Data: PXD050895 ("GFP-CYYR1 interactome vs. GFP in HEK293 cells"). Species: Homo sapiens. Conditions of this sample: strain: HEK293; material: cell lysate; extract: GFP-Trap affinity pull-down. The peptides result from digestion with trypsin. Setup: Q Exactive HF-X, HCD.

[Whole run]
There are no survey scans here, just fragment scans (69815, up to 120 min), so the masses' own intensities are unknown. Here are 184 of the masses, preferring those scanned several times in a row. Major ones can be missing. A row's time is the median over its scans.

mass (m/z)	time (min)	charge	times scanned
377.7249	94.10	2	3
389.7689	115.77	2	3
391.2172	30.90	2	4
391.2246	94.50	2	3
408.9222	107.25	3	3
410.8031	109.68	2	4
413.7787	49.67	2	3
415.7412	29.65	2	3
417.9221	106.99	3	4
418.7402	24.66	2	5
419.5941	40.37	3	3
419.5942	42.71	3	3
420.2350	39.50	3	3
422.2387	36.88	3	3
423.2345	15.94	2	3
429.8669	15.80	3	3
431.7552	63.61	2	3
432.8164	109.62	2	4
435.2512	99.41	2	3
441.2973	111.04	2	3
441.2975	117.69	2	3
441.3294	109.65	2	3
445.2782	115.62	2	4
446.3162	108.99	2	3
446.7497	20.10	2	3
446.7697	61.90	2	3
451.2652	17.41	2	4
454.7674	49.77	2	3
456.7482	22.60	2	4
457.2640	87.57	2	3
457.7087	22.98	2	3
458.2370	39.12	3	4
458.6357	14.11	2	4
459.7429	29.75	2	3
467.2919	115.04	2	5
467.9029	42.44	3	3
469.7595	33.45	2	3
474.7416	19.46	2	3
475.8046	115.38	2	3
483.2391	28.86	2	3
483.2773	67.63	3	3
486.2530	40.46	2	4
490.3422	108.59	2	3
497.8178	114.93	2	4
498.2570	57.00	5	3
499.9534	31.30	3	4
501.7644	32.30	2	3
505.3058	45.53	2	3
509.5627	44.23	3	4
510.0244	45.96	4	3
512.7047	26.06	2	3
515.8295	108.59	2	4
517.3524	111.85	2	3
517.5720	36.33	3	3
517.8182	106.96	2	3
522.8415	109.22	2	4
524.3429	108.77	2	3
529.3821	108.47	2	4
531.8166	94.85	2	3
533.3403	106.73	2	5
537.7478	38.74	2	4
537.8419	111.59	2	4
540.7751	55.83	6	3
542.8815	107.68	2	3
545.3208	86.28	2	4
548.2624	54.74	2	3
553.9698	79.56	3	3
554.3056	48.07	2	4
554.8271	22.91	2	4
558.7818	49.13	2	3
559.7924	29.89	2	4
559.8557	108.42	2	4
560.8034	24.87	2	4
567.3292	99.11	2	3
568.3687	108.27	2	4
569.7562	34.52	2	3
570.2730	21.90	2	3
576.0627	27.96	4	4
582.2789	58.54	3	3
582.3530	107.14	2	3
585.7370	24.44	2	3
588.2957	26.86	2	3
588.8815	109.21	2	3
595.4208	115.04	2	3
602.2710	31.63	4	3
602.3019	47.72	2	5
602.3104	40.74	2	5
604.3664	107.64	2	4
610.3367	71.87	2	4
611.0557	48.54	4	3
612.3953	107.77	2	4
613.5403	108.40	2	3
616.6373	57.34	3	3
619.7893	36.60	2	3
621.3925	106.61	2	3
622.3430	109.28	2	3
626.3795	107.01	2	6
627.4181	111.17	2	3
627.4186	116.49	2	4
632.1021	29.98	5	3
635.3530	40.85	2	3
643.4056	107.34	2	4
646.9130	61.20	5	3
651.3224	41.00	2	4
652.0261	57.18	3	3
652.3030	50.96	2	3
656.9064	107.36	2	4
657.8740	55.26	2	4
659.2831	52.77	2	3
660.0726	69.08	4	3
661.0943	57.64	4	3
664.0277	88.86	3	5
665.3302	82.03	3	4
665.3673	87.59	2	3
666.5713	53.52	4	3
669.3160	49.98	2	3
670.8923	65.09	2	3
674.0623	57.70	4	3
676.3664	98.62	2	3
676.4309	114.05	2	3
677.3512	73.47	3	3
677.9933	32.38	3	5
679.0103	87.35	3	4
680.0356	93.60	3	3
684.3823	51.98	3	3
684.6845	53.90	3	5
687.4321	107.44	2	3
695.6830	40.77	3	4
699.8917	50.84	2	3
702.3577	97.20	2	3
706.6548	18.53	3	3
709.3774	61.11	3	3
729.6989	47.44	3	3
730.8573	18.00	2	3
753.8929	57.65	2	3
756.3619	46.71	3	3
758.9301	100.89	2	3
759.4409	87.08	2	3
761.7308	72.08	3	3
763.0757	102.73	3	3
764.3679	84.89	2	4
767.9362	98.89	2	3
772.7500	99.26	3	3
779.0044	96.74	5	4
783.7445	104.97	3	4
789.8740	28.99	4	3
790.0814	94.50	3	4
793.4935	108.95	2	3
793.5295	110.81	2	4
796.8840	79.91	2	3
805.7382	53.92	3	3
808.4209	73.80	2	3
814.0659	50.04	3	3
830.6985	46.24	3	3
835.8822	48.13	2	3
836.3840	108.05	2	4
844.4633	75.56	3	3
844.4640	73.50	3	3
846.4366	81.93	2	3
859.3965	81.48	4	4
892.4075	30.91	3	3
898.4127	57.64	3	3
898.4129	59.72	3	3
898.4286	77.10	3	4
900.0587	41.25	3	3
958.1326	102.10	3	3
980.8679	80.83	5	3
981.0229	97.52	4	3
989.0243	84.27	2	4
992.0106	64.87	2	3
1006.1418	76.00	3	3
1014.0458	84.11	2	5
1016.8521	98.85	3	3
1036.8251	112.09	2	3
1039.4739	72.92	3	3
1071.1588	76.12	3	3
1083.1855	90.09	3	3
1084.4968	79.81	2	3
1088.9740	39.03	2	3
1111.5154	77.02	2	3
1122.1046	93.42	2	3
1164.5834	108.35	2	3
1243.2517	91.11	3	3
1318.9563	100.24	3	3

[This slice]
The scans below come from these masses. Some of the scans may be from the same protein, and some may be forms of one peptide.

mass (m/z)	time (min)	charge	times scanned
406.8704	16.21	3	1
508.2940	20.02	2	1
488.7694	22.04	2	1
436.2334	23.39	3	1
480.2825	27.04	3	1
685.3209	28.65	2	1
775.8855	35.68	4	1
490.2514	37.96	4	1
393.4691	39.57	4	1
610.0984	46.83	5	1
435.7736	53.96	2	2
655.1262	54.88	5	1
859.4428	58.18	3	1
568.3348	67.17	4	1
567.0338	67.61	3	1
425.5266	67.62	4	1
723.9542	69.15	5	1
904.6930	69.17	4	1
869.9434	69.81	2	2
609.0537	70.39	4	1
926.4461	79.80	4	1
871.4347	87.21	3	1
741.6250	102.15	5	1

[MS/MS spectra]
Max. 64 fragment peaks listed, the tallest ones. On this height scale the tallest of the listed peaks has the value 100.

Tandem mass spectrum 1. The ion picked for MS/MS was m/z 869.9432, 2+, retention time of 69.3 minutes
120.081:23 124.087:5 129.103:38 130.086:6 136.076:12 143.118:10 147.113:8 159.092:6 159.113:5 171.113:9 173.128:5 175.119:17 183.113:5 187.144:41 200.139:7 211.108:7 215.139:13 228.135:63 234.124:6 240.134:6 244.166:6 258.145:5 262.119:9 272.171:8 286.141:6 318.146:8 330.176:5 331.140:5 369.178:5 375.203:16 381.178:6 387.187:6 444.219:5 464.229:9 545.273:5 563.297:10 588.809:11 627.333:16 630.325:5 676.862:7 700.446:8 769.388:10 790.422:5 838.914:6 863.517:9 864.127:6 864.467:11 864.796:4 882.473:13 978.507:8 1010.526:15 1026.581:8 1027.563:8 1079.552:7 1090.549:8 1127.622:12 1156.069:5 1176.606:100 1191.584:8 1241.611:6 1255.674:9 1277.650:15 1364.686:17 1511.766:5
Possible sequences:
* LNFSTPTSTNIVSVCR (high)
From: Phosphoribosylformylglycinamidine synthase (PFAS, O15067)
Peak assignments: 120.08 (imm(F)); 175.12 (y1); 200.14 (a2); 211.11 (b2-NH3); 228.14 (b2); 234.12 (internal-NF-CO); 262.12 (internal-NF); 286.14 (internal-STP); 375.20 (b3); 387.19 (internal-STPT); 464.23 (y4); 545.27 (b5-H2O); 563.30 (y5); 588.81 (y11^2); 630.33 (y12-H2O^2); 790.42 (y7); 978.51 (y9); 1079.55 (y10); 1277.65 (y12); 1364.69 (y13); 1511.77 (y14)

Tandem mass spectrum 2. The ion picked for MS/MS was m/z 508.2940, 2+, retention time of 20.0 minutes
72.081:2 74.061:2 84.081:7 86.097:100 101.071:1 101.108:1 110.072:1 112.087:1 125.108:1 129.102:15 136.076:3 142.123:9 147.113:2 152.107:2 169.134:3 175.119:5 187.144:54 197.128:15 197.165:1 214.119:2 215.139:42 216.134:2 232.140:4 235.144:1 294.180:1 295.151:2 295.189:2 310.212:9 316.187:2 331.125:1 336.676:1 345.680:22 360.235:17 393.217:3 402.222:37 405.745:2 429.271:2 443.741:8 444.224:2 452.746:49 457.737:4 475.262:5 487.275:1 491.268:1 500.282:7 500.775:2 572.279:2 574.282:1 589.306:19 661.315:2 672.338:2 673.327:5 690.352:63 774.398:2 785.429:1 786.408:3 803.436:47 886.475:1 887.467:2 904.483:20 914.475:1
Possible sequences:
* KLLSPSNEK (high)
From: Ubiquitin carboxyl-terminal hydrolase 10 (USP10, Q14694)
Peak assignments: 84.08 (imm(K-NH3)); 86.10 (imm(L/I)); 101.11 (a1); 129.10 (y1-H2O); 147.11 (y1); 574.28 (y5); 661.32 (y6); 774.40 (y7)

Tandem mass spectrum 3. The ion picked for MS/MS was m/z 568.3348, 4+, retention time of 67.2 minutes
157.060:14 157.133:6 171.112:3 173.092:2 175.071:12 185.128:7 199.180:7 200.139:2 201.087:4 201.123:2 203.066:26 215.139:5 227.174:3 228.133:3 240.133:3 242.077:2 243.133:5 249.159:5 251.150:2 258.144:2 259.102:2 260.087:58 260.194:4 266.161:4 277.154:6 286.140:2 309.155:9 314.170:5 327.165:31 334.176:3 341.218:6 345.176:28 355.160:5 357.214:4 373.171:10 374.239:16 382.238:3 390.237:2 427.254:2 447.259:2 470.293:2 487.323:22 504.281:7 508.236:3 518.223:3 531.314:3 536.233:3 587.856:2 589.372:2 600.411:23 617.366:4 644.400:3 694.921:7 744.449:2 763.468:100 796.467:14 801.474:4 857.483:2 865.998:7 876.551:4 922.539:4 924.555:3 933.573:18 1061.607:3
Possible sequences:
* IAELLENVTLIHKPVSLQPR (fairly high)
From: Ubiquitin carboxyl-terminal hydrolase 10 (USP10, Q14694)
Peak assignments: 157.13 (a2); 185.13 (b2); 314.17 (b3); 427.25 (b4); 531.31 (y9^2); 587.86 (y10^2); 644.40 (y11^2); 694.92 (y12^2); 744.45 (y13^2); 796.47 (y7); 801.47 (y14^2); 857.48 (y15-NH3^2); 866.00 (y15^2); 922.54 (y16^2); 924.56 (y8); 1061.61 (y9)
Another precursor seems to contribute: SDGIYIINLK, 2+, precursor 568.32. Ions: 203.07 (b2); 260.09 (b3); 260.19 (y2); 373.17 (b4); 374.24 (y3); 487.32 (y4); 536.23 (b5); 763.47 (y6); 876.55 (y7); 933.57 (y8)

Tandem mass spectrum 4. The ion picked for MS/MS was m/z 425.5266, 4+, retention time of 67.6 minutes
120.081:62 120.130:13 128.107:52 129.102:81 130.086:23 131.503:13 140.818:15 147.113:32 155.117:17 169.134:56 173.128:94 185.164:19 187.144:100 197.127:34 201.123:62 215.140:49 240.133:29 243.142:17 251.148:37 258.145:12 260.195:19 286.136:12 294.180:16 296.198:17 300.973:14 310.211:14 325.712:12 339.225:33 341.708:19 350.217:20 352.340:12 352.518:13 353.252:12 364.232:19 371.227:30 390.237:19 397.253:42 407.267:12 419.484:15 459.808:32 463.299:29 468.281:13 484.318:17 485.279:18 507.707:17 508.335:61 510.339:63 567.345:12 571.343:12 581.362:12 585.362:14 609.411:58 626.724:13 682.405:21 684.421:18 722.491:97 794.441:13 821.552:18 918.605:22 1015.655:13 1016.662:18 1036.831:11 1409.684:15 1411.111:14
Possible sequences:
* VTLEKLPPVLVLHLK (high)
From: Ubiquitin carboxyl-terminal hydrolase 10 (USP10, Q14694)
Peak assignments: 129.10 (y1-H2O); 130.09 (y1-NH3); 147.11 (y1); 173.13 (a2); 201.12 (b2); 260.20 (y2); 294.18 (internal-PPV); 296.20 (b3-H2O); 310.21 (internal-PVL); 339.23 (y9^3); 350.22 (internal-VLH); 364.23 (internal-LHL); 371.23 (internal-LEK); 397.25 (y3); 459.81 (y8^2); 463.30 (internal-LVLH); 468.28 (internal-EKLP); 508.34 (y9^2); 510.34 (y4); 571.34 (b5); 609.41 (y5); 684.42 (b6); 722.49 (y6); 821.55 (y7); 918.61 (y8); 1015.66 (y9)

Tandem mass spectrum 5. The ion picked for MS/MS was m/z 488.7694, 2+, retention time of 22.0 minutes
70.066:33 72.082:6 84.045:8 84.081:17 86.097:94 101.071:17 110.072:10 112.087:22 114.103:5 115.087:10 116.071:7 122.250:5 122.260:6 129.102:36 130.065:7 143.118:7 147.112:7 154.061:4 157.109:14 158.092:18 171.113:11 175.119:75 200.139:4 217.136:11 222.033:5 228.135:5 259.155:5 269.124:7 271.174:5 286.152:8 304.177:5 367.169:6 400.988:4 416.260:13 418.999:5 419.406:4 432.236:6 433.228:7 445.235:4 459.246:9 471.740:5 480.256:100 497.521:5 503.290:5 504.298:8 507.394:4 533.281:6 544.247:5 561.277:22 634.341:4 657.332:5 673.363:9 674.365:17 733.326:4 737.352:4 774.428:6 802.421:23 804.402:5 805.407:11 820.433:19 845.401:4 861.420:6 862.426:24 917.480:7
Possible sequences:
* RFQELQR (high)
From: Phosphoribosylformylglycinamidine synthase (PFAS, O15067)
Peak assignments: 84.05 (imm(E-H2O)); 86.10 (imm(L/I)); 101.07 (imm(Q)); 112.09 (imm(R-NH3)); 157.11 (y1-H2O); 158.09 (y1-NH3); 175.12 (y1); 286.15 (y2-NH3); 304.18 (b2); 416.26 (y3); 432.24 (b3); 480.26 (prec-NH3^2); 533.28 (a4); 544.25 (b4-NH3); 561.28 (b4); 657.33 (b5-NH3); 673.36 (y5); 674.37 (b5); 774.43 (a6); 802.42 (b6); 820.43 (y6)

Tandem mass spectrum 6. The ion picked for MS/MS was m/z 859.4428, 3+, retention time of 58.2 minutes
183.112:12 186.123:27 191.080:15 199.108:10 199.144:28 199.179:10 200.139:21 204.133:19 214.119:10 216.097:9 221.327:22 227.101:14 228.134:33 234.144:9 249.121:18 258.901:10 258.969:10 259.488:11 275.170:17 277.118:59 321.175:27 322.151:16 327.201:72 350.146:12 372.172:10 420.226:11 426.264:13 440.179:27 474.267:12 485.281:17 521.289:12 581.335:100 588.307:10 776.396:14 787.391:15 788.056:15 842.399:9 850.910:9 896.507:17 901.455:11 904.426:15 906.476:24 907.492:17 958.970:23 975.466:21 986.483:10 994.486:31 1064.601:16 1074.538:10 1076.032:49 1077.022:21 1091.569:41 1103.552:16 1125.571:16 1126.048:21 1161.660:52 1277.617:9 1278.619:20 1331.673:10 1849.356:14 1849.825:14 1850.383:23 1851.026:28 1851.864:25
Possible sequences:
* VVQVYADTQEINLKADSEVAQAGK (high)
From: E3 ubiquitin-protein ligase TRIM33 (TRIM33, Q9UPN9)
Peak assignments: 186.12 (y2-H2O); 199.14 (b2); 204.13 (y2); 275.17 (y3); 327.20 (b3); 426.26 (b4); 474.27 (y5); 901.46 (y17^2); 904.43 (y9); 958.97 (y18^2); 975.47 (y10); 986.48 (b9-H2O); 994.49 (y19^2); 1076.03 (y20^2); 1103.55 (y11); 1125.57 (y21^2)

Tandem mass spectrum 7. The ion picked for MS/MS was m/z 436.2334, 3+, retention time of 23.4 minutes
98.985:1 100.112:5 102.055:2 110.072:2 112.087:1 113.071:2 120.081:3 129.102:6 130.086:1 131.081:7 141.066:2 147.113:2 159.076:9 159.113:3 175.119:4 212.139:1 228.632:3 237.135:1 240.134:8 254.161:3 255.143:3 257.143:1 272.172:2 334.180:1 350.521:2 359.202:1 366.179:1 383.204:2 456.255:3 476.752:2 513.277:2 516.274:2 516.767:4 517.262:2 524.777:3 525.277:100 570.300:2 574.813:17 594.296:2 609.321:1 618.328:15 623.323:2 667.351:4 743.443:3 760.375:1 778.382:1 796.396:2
Possible sequences:
* ASVPREPGGPSPR (high)
From: Phosphoribosylformylglycinamidine synthase (PFAS, O15067)
Peak assignments: 102.06 (imm(E)); 112.09 (imm(R-NH3)); 131.08 (a2); 141.07 (b2-H2O); 159.08 (b2); 175.12 (y1); 228.63 (y4^2); 240.13 (b3-H2O); 254.16 (y2-H2O); 255.14 (y2-NH3); 257.14 (y5^2); 272.17 (y2); 334.18 (y7^2); 350.52 (y10^3); 359.20 (y3); 383.20 (internal-PRE); 456.26 (y4); 476.75 (y9^2); 513.28 (y5); 516.27 (y10-H2O^2); 516.77 (y10-NH3^2); 525.28 (y10^2); 570.30 (y6); 574.81 (y11^2); 594.30 (internal-PREPGG); 609.32 (y12-H2O^2); 618.33 (y12^2); 667.35 (y7); 778.38 (y8-H2O); 796.40 (y8)

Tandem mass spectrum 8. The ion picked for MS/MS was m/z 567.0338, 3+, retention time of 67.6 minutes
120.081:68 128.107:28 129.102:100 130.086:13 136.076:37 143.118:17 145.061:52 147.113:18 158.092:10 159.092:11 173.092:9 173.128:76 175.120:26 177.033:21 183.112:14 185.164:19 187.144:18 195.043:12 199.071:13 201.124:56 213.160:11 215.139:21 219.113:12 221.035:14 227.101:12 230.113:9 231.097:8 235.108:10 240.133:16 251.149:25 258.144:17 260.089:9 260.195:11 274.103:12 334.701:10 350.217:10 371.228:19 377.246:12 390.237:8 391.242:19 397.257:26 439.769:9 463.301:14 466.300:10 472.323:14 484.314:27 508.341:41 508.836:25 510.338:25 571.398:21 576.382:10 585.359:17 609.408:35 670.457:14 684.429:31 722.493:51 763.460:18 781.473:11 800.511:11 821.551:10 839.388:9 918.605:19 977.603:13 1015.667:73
Same neutral mass as scan 4, at another charge and at about the same time. Shared peaks include scan 4's y3, y4, y5, y6, y7, y8, y9 and y9^2.
Possible sequences:
* VTLEKLPPVLVLHLK (high)
From: Ubiquitin carboxyl-terminal hydrolase 10 (USP10, Q14694)
Peak assignments: 129.10 (y1-H2O); 130.09 (y1-NH3); 147.11 (y1); 173.13 (a2); 183.11 (b2-H2O); 185.16 (internal-VL-CO); 187.14 (internal-TL-CO); 201.12 (b2); 213.16 (internal-VL); 215.14 (internal-TL); 240.13 (internal-EK-H2O); 251.15 (internal-LH); 258.14 (internal-EK); 260.20 (y2); 350.22 (internal-VLH); 371.23 (internal-LEK); 391.24 (b7^2); 397.26 (y3); 439.77 (b8^2); 463.30 (internal-LVLH); 484.31 (internal-LEKL); 508.34 (y9^2); 510.34 (y4); 609.41 (y5); 684.43 (b6); 722.49 (y6); 763.46 (b7-H2O); 781.47 (b7); 800.51 (y14^2); 821.55 (y7); 918.61 (y8); 977.60 (b9); 1015.67 (y9)

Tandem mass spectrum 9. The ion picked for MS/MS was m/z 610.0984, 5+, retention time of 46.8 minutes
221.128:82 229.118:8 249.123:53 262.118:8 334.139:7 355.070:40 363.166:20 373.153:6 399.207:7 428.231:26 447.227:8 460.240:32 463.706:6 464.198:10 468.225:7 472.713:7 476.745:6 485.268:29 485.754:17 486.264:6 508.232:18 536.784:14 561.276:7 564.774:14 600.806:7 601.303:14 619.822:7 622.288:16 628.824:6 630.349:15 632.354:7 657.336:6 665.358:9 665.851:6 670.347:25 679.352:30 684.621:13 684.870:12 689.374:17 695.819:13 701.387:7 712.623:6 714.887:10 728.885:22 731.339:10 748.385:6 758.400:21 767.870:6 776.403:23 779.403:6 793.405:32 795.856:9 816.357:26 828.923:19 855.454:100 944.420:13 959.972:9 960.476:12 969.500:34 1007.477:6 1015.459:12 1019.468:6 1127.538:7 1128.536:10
Possible sequences:
* RFQELQRNPSTVEAFDLAQSNSEHSR (high)
From: Phosphoribosylformylglycinamidine synthase (PFAS, O15067)
Peak assignments: 334.14 (internal-AFD); 399.21 (y3); 463.71 (y8-H2O^2); 464.20 (y8-NH3^2); 472.71 (y8^2); 486.26 (b12^3); 508.23 (y9^2); 536.78 (b8^2); 561.28 (b4); 564.77 (y10^2); 619.82 (b10-H2O^2); 622.29 (y11^2); 628.82 (b10^2); 657.34 (b5-NH3); 670.35 (b11-H2O^2); 679.35 (b11^2); 695.82 (y12^2); 728.89 (b12^2); 731.34 (y13^2); 793.41 (b13^2); 795.86 (y14^2); 816.36 (y7); 828.92 (b14^2); 944.42 (y8); 959.97 (b16^2); 960.48 (b16^2 iso1); 1015.46 (y9); 1128.54 (y10)

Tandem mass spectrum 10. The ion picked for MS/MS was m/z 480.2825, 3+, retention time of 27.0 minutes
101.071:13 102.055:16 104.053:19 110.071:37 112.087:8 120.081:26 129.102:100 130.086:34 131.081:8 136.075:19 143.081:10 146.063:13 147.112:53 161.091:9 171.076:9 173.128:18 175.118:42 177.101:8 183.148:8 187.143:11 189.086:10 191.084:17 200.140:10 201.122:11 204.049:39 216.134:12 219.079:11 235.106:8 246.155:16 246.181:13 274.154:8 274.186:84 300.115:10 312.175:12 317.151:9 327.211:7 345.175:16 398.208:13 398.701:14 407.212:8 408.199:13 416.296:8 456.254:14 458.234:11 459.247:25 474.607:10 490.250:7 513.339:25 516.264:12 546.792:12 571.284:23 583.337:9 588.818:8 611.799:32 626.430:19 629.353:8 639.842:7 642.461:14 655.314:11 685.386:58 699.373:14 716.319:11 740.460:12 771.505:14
Possible sequences:
* RAVEDKNIGPLVK (high)
From: NADH-ubiquinone oxidoreductase 75 kDa subunit, mitochondrial (NDUFS1, P28331)
Peak assignments: 102.06 (imm(E)); 112.09 (imm(R-NH3)); 129.10 (y1-H2O); 130.09 (y1-NH3); 147.11 (y1); 246.18 (y2); 327.21 (b3); 398.21 (b7-H2O^2); 398.70 (b7-NH3^2); 407.21 (b7^2); 456.25 (b4); 474.61 (prec-NH3^3); 513.34 (y5); 571.28 (b5); 588.82 (b11-NH3^2); 626.43 (y6); 699.37 (b6); 740.46 (y7)

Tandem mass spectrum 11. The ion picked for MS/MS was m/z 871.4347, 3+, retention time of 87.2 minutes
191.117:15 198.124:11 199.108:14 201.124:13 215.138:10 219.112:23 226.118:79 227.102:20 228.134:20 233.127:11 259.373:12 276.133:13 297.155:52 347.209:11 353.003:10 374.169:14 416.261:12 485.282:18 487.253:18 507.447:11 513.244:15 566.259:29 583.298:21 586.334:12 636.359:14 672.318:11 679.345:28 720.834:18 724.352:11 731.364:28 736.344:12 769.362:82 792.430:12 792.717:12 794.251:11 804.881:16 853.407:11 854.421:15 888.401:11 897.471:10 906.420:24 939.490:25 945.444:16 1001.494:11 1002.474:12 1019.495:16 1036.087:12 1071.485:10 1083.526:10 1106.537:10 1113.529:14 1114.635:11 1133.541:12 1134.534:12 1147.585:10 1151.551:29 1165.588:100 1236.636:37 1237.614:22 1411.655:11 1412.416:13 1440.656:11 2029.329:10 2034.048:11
Possible sequences:
* TPSYSISSTLNPQAPEFILGCTASK (fairly high)
From: Ubiquitin carboxyl-terminal hydrolase 10 (USP10, Q14694)
Peak assignments: 199.11 (b2); 297.16 (internal-PQA); 374.17 (internal-PEF); 487.25 (internal-PEFI); 566.26 (y6); 583.30 (y11^2); 679.35 (y7); 731.36 (y14^2); 736.34 (b7); 792.43 (y8); 906.42 (b9-H2O); 939.49 (y9); 1019.50 (b10-H2O); 1133.54 (b11-H2O); 1134.53 (b11-NH3); 1147.59 (y11-H2O); 1151.55 (b11); 1165.59 (y11); 1236.64 (y12)

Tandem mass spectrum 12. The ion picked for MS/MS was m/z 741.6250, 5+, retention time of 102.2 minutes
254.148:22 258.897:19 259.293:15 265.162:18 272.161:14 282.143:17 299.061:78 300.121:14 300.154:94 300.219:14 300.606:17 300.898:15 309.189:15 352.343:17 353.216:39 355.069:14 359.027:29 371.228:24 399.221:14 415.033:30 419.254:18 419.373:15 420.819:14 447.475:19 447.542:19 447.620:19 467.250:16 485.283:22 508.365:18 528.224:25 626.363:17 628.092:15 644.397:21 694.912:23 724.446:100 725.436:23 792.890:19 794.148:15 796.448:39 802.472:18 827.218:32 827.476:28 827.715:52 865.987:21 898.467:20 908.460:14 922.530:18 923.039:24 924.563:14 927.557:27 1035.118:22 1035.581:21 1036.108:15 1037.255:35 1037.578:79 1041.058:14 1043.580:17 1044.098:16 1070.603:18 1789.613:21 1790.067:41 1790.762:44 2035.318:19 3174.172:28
Against scan 3, the neutral mass is about 1433.78 Da heavier. Recurring here: scan 3's y7, y8, y11^2, y12^2, y15^2 and y16^2.
Possible sequences:
* EGLVPVSEDPVAIKIAELLENVTLIHKPVSLQPR (fairly high)
From: Ubiquitin carboxyl-terminal hydrolase 10 (USP10, Q14694)
Peak assignments: 272.16 (a3); 282.14 (b3-H2O); 300.15 (b3); 371.23 (a4); 399.22 (b4); 528.22 (internal-PVSED); 644.40 (y11^2); 694.91 (y12^2); 796.45 (y7); 865.99 (y15^2); 922.53 (y16^2); 923.04 (y16^2 iso1); 924.56 (y8); 1035.58 (b29^3); 1037.26 (y28^3); 1043.58 (b20-NH3^2); 1070.60 (y19-NH3^2)

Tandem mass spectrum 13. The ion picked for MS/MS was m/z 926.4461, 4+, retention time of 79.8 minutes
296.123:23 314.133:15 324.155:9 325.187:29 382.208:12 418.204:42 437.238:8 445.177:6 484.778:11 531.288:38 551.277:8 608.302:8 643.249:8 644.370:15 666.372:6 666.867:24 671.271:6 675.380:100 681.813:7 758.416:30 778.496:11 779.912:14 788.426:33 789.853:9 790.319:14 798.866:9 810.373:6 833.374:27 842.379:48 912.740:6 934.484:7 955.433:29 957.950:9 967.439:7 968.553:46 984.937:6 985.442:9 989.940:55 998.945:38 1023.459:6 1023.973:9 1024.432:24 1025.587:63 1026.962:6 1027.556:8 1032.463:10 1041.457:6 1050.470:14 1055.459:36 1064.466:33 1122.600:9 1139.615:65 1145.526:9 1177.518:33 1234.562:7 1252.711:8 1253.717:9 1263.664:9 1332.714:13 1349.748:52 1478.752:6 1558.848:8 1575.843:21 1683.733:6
Possible sequences:
* M[Oxidation]TEQHFPHPIQSFSPESMPEPLNGPINILGEGR (high)
From: Phosphoribosylformylglycinamidine synthase (PFAS, O15067)
Peak assignments: 314.13 (b3-CH4SO); 324.16 (internal-PEP); 325.19 (internal-PLN); 382.21 (internal-PLNG); 418.20 (y4); 437.24 (internal-PEPL); 445.18 (internal-PESM); 484.78 (y9^2); 531.29 (y5); 551.28 (internal-PEPLN); 608.30 (internal-PEPLNG); 643.25 (b5); 644.37 (y6); 666.37 (y13-H2O^2); 666.87 (y13-NH3^2); 671.27 (internal-PESMPE); 675.38 (y13^2); 681.81 (b11^2); 758.42 (y7); 779.91 (y15-NH3^2); 788.43 (y15^2); 789.85 (b13-H2O^2); 790.32 (b6); 798.87 (b13^2); 833.37 (b14-H2O^2); 842.38 (b14^2); 955.43 (b16^2); 968.55 (y9); 989.94 (b17-H2O^2); 998.95 (b17^2); 1024.43 (b8); 1055.46 (b18-H2O^2); 1064.47 (b18^2); 1122.60 (y11-NH3); 1139.62 (y11); 1177.52 (b20^2); 1234.56 (b10); 1252.71 (y12); 1253.72 (y12 iso1); 1332.71 (y13-NH3); 1349.75 (y13); 1575.84 (y15)

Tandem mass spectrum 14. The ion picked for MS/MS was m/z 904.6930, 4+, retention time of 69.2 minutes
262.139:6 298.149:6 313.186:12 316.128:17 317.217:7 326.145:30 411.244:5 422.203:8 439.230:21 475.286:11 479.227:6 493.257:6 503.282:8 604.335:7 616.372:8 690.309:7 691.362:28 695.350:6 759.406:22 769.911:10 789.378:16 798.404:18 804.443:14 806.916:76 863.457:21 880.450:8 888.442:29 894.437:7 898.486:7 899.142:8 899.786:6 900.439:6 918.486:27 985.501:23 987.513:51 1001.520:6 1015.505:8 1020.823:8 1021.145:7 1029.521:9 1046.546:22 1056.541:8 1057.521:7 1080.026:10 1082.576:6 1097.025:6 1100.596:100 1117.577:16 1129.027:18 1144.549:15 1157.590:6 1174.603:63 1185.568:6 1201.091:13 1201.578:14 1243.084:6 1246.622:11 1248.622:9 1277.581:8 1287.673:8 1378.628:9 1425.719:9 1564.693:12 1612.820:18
Possible sequences:
* EWIKPIMFSGGIGSM[Oxidation]EADHISKEAPEPGMEVVK (fairly high)
From: Phosphoribosylformylglycinamidine synthase (PFAS, O15067)
Peak assignments: 316.13 (b2); 493.26 (y9^2); 759.41 (y7); 888.44 (y8); 898.49 (b7); 900.44 (prec-NH3^4); 985.50 (y9); 1056.54 (y10); 1097.03 (y21-CH4SO^2); 1129.03 (y21^2); 1185.57 (y11); 1246.62 (b11); 1277.58 (y25-NH3^2)

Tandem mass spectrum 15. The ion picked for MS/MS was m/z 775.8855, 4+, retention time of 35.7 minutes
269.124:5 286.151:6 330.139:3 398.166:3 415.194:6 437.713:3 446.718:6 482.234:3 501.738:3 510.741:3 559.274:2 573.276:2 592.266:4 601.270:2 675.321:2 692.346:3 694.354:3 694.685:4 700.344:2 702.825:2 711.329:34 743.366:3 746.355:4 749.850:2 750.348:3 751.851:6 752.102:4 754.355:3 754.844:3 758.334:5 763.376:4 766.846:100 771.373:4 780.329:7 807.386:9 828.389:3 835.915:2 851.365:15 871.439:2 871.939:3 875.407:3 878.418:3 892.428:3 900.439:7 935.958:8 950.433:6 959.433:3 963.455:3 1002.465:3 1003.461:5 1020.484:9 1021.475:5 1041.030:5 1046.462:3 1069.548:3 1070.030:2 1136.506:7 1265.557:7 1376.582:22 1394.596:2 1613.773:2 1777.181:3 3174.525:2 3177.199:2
Possible sequences: unidentified

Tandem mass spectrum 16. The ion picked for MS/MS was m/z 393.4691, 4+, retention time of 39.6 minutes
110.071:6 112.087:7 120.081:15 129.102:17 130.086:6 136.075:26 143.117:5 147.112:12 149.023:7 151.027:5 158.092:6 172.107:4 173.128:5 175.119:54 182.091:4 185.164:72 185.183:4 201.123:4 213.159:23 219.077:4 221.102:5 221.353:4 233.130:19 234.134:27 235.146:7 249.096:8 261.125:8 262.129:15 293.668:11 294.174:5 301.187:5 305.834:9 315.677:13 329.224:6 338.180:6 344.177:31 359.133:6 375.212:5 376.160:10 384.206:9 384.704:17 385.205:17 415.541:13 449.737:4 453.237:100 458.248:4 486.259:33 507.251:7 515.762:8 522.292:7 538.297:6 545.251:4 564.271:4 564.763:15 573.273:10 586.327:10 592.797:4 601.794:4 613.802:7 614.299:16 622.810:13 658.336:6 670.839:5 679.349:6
Possible sequences:
* IVLVDDRECPVRR selected as M+1 (high)
From: Phosphoribosylformylglycinamidine synthase (PFAS, O15067)
Peak assignments: 112.09 (imm(R-NH3)); 158.09 (y1-NH3); 175.12 (y1); 185.16 (a2); 213.16 (b2); 305.83 (y7^3); 315.68 (y5^2); 344.18 (y8^3); 415.54 (y10^3); 449.74 (y7-NH3^2); 453.24 (y11^3); 458.25 (y7^2); 486.26 (y12^3); 507.25 (y8-NH3^2); 515.76 (y8^2); 564.27 (y9-H2O^2); 564.76 (y9-NH3^2); 573.27 (y9^2); 613.80 (y10-H2O^2); 614.30 (y10-NH3^2); 622.81 (y10^2); 670.84 (y11-NH3^2); 679.35 (y11^2)

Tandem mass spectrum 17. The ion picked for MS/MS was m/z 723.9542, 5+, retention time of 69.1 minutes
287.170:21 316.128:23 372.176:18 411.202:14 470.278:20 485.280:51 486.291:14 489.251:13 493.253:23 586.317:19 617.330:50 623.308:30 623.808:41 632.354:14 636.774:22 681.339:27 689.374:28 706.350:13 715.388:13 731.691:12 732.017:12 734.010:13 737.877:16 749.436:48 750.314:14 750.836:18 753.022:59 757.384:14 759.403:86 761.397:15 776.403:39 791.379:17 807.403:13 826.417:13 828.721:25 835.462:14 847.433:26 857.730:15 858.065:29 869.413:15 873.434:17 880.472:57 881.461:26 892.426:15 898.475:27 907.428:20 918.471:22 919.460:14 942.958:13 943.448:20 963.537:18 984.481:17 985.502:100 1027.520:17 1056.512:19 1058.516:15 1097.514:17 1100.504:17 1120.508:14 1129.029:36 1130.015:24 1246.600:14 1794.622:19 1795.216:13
The same neutral mass as scan 14, at another charge and at about the same time. Recurring here: that scan's b2, b7, b11, y7, y9, y9^2 and y21^2.
Possible sequences:
* EWIKPIMFSGGIGSM[Oxidation]EADHISKEAPEPGMEVVK (fairly high)
From: Phosphoribosylformylglycinamidine synthase (PFAS, O15067)
Peak assignments: 316.13 (b2); 411.20 (b3-H2O); 470.28 (internal-KPIM); 489.25 (internal-PIMF); 493.25 (y9^2); 623.81 (b11^2); 734.01 (y20^3); 749.44 (b6-H2O); 753.02 (y21^3); 757.38 (y14^2); 759.40 (y7); 828.72 (y24^3); 857.73 (y25^3); 858.07 (y25^3 iso1); 880.47 (b7-H2O); 881.46 (b7-NH3); 898.48 (b7); 985.50 (y9); 1027.52 (b8-H2O); 1100.50 (y20^2); 1120.51 (y21-NH3^2); 1129.03 (y21^2); 1246.60 (b11)

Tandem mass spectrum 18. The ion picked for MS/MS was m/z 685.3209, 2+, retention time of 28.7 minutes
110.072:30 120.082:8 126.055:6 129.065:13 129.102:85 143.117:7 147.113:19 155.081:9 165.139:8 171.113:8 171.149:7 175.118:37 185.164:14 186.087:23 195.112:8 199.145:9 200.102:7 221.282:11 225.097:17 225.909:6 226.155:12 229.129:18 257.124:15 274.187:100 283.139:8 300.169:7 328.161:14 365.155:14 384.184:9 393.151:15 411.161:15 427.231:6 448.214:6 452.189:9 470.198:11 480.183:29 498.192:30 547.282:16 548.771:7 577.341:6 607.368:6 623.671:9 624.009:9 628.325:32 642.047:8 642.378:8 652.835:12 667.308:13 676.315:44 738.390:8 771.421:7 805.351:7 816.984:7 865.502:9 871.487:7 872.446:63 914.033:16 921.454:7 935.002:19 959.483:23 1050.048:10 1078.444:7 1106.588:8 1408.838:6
Possible sequences:
* EGSHSPLDSADVR (high)
From: G-protein-signaling modulator 1 (GPSM1, Q86YR5)
Peak assignments: 110.07 (imm(H)); 175.12 (y1); 225.10 (internal-SH); 274.19 (y2); 393.15 (b4-H2O); 411.16 (b4); 470.20 (a5); 480.18 (b5-H2O); 498.19 (b5); 547.28 (y5); 548.77 (y10^2); 676.32 (prec-H2O^2); 805.35 (b8-H2O); 872.45 (y8); 959.48 (y9); 1078.44 (b11-H2O)

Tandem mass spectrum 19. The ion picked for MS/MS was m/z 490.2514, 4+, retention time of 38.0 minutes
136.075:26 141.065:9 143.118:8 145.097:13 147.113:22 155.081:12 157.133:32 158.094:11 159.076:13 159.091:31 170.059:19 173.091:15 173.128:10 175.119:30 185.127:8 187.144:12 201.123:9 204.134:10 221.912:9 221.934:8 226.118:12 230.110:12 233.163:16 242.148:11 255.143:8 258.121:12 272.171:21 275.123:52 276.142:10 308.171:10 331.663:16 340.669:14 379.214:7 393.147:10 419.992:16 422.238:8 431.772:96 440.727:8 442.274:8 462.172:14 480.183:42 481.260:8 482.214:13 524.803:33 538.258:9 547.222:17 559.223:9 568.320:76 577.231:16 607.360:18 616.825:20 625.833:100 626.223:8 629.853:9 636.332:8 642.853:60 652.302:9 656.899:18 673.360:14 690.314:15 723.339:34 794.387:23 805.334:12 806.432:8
Possible sequences:
* EGSHSPLDSADVRVHVPR (fairly high)
From: G-protein-signaling modulator 1 (GPSM1, Q86YR5)
Peak assignments: 158.09 (y1-NH3); 159.08 (a2); 175.12 (y1); 255.14 (y2-NH3); 272.17 (y2); 379.21 (y10^3); 393.15 (b4-H2O); 431.77 (y7^2); 480.18 (b5-H2O); 482.21 (b10-H2O^2); 524.80 (y9^2); 568.32 (y10^2); 577.23 (b6-H2O); 616.83 (y11-H2O^2); 625.83 (y11^2); 690.31 (b7-H2O)

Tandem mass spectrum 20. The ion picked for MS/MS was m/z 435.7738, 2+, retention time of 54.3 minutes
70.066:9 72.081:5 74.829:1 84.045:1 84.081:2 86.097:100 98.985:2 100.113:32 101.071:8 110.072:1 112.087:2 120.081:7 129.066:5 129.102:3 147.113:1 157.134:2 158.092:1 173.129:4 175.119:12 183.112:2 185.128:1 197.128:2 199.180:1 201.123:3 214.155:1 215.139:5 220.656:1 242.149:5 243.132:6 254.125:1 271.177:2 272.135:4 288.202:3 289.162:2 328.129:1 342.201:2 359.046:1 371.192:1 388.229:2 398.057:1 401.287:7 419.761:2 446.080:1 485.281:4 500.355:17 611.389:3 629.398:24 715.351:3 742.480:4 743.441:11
Possible sequences:
* GAIEVLIR (high)
From: RNA-binding protein 25 (RBM25, P49756)
Peak assignments: 72.08 (imm(V)); 84.05 (imm(E-H2O)); 86.10 (imm(L/I)); 101.07 (a2); 112.09 (imm(R-NH3)); 129.07 (b2); 157.13 (internal-AI-CO); 158.09 (y1-NH3); 175.12 (y1); 185.13 (internal-AI); 214.16 (a3); 215.14 (internal-IE-CO); 242.15 (b3); 243.13 (internal-IE); 271.18 (y2-NH3); 288.20 (y2); 342.20 (internal-IEV); 371.19 (b4); 401.29 (y3); 500.36 (y4); 611.39 (y5-H2O); 629.40 (y5); 742.48 (y6)

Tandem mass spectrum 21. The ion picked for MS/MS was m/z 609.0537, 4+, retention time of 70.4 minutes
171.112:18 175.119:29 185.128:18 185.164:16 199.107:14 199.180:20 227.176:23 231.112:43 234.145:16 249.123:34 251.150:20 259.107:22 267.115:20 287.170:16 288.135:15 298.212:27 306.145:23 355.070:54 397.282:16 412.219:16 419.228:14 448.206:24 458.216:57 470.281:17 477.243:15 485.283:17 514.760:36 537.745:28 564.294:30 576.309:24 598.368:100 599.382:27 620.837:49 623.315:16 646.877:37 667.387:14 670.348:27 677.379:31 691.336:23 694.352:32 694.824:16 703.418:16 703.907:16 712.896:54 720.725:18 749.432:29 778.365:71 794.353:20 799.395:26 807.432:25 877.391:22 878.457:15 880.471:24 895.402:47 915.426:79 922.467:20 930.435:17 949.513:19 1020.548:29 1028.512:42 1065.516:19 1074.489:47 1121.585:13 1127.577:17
Possible sequences:
* EWIKPIMFSGGIGSMEADHISK (fairly high)
From: Phosphoribosylformylglycinamidine synthase (PFAS, O15067)
Peak assignments: 234.15 (y2); 288.14 (a2); 514.76 (b8-NH3^2); 537.75 (y10^2); 670.35 (y6); 694.82 (y14^2); 749.43 (b6-H2O); 799.40 (y7); 880.47 (b7-H2O); 930.44 (y8); 1028.51 (b8-NH3); 1074.49 (y10)
Another precursor seems to contribute: EFGNLHNTVALLVLHSDVSSQR, 4+, precursor 609.82. Ions: 175.12 (y1); 477.24 (y4); 576.31 (y5); 691.34 (y6); 778.37 (y7); 915.43 (y8); 1127.58 (y10)

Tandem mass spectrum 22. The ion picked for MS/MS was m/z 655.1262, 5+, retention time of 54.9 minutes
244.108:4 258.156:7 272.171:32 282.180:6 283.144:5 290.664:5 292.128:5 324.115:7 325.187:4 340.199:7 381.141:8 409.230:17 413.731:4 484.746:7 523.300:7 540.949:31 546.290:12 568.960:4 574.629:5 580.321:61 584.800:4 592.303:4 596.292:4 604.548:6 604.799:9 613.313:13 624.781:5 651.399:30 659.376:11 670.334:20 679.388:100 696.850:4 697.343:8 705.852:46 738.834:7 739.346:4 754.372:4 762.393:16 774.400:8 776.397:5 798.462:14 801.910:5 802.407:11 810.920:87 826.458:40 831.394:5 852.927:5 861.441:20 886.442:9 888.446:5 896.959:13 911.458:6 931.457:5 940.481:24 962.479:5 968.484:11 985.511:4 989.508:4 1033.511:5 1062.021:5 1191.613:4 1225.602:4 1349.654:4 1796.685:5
Possible sequences: no reliable match

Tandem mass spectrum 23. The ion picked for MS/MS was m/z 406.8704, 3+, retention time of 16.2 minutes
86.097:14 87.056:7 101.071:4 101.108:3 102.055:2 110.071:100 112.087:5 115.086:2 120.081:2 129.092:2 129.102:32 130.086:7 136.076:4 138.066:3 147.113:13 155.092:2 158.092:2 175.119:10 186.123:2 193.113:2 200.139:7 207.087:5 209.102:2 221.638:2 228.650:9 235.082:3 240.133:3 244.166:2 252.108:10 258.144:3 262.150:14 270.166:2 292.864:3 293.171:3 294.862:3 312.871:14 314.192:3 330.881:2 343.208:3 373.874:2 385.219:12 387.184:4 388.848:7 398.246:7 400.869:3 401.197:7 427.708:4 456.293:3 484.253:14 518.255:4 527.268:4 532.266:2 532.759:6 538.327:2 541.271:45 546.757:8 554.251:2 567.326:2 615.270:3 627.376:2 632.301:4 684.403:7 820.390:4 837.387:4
Possible sequences:
* HNLSGRYESR (high)
From: Phosphoribosylformylglycinamidine synthase (PFAS, O15067)
Peak assignments: 86.10 (imm(L/I)); 87.06 (imm(N)); 102.06 (imm(E)); 110.07 (imm(H)); 112.09 (imm(R-NH3)); 136.08 (imm(Y)); 158.09 (y1-NH3); 175.12 (y1); 235.08 (b2-NH3); 240.13 (internal-LSG-H2O); 252.11 (b2); 258.14 (internal-LSG); 262.15 (y2); 400.87 (prec-H2O^3); 401.20 (prec-NH3^3); 427.71 (y7^2); 484.25 (y8^2); 532.27 (y9-H2O^2); 532.76 (y9-NH3^2); 541.27 (y9^2); 554.25 (y4); 837.39 (y7-NH3)

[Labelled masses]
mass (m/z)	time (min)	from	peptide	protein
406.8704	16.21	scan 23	HNLSGRYESR	PFAS
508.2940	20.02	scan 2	KLLSPSNEK	USP10
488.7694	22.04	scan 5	RFQELQR	PFAS
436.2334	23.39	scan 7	ASVPREPGGPSPR	PFAS
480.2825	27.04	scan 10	RAVEDKNIGPLVK	NDUFS1
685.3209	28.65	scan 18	EGSHSPLDSADVR	GPSM1
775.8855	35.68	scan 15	unknown	-
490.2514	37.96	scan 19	EGSHSPLDSADVRVHVPR	GPSM1
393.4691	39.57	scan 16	IVLVDDRECPVRR selected as M+1	PFAS
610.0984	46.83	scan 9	RFQELQRNPSTVEAFDLAQSNSEHSR	PFAS
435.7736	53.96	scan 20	GAIEVLIR	RBM25
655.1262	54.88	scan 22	unknown	-
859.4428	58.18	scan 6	VVQVYADTQEINLKADSEVAQAGK	TRIM33
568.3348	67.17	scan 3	IAELLENVTLIHKPVSLQPR	USP10
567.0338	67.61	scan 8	VTLEKLPPVLVLHLK	USP10
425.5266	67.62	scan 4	VTLEKLPPVLVLHLK	USP10
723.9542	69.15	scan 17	EWIKPIMFSGGIGSM[Oxidation]EADHISKEAPEPGMEVVK	PFAS
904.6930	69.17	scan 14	EWIKPIMFSGGIGSM[Oxidation]EADHISKEAPEPGMEVVK	PFAS
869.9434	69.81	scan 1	LNFSTPTSTNIVSVCR	PFAS
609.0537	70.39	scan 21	EWIKPIMFSGGIGSMEADHISK	PFAS
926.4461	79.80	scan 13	M[Oxidation]TEQHFPHPIQSFSPESMPEPLNGPINILGEGR	PFAS
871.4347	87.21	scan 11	TPSYSISSTLNPQAPEFILGCTASK	USP10
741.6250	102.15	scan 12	EGLVPVSEDPVAIKIAELLENVTLIHKPVSLQPR	USP10

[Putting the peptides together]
- Scans 1, 5, 7, 9, 13, 14, 16, 17, 21 and 23: 9 peptides of Phosphoribosylformylglycinamidine synthase (PFAS, O15067). These scans cover residues 94-109, 149-181, 206-231, 419-451, 598-610, 1052-1064 and 1196-1205 of its 1338 residues.
- Scans 2, 3, 4, 8, 11 and 12: 5 peptides of Ubiquitin carboxyl-terminal hydrolase 10 (USP10, Q14694). These scans cover residues 74-98, 382-415, 544-552 and 673-687 of its 798 residues.
- Scans 18 and 19: 2 peptides of G-protein-signaling modulator 1 (GPSM1, Q86YR5). These scans cover residues 467-484 of its 675 residues.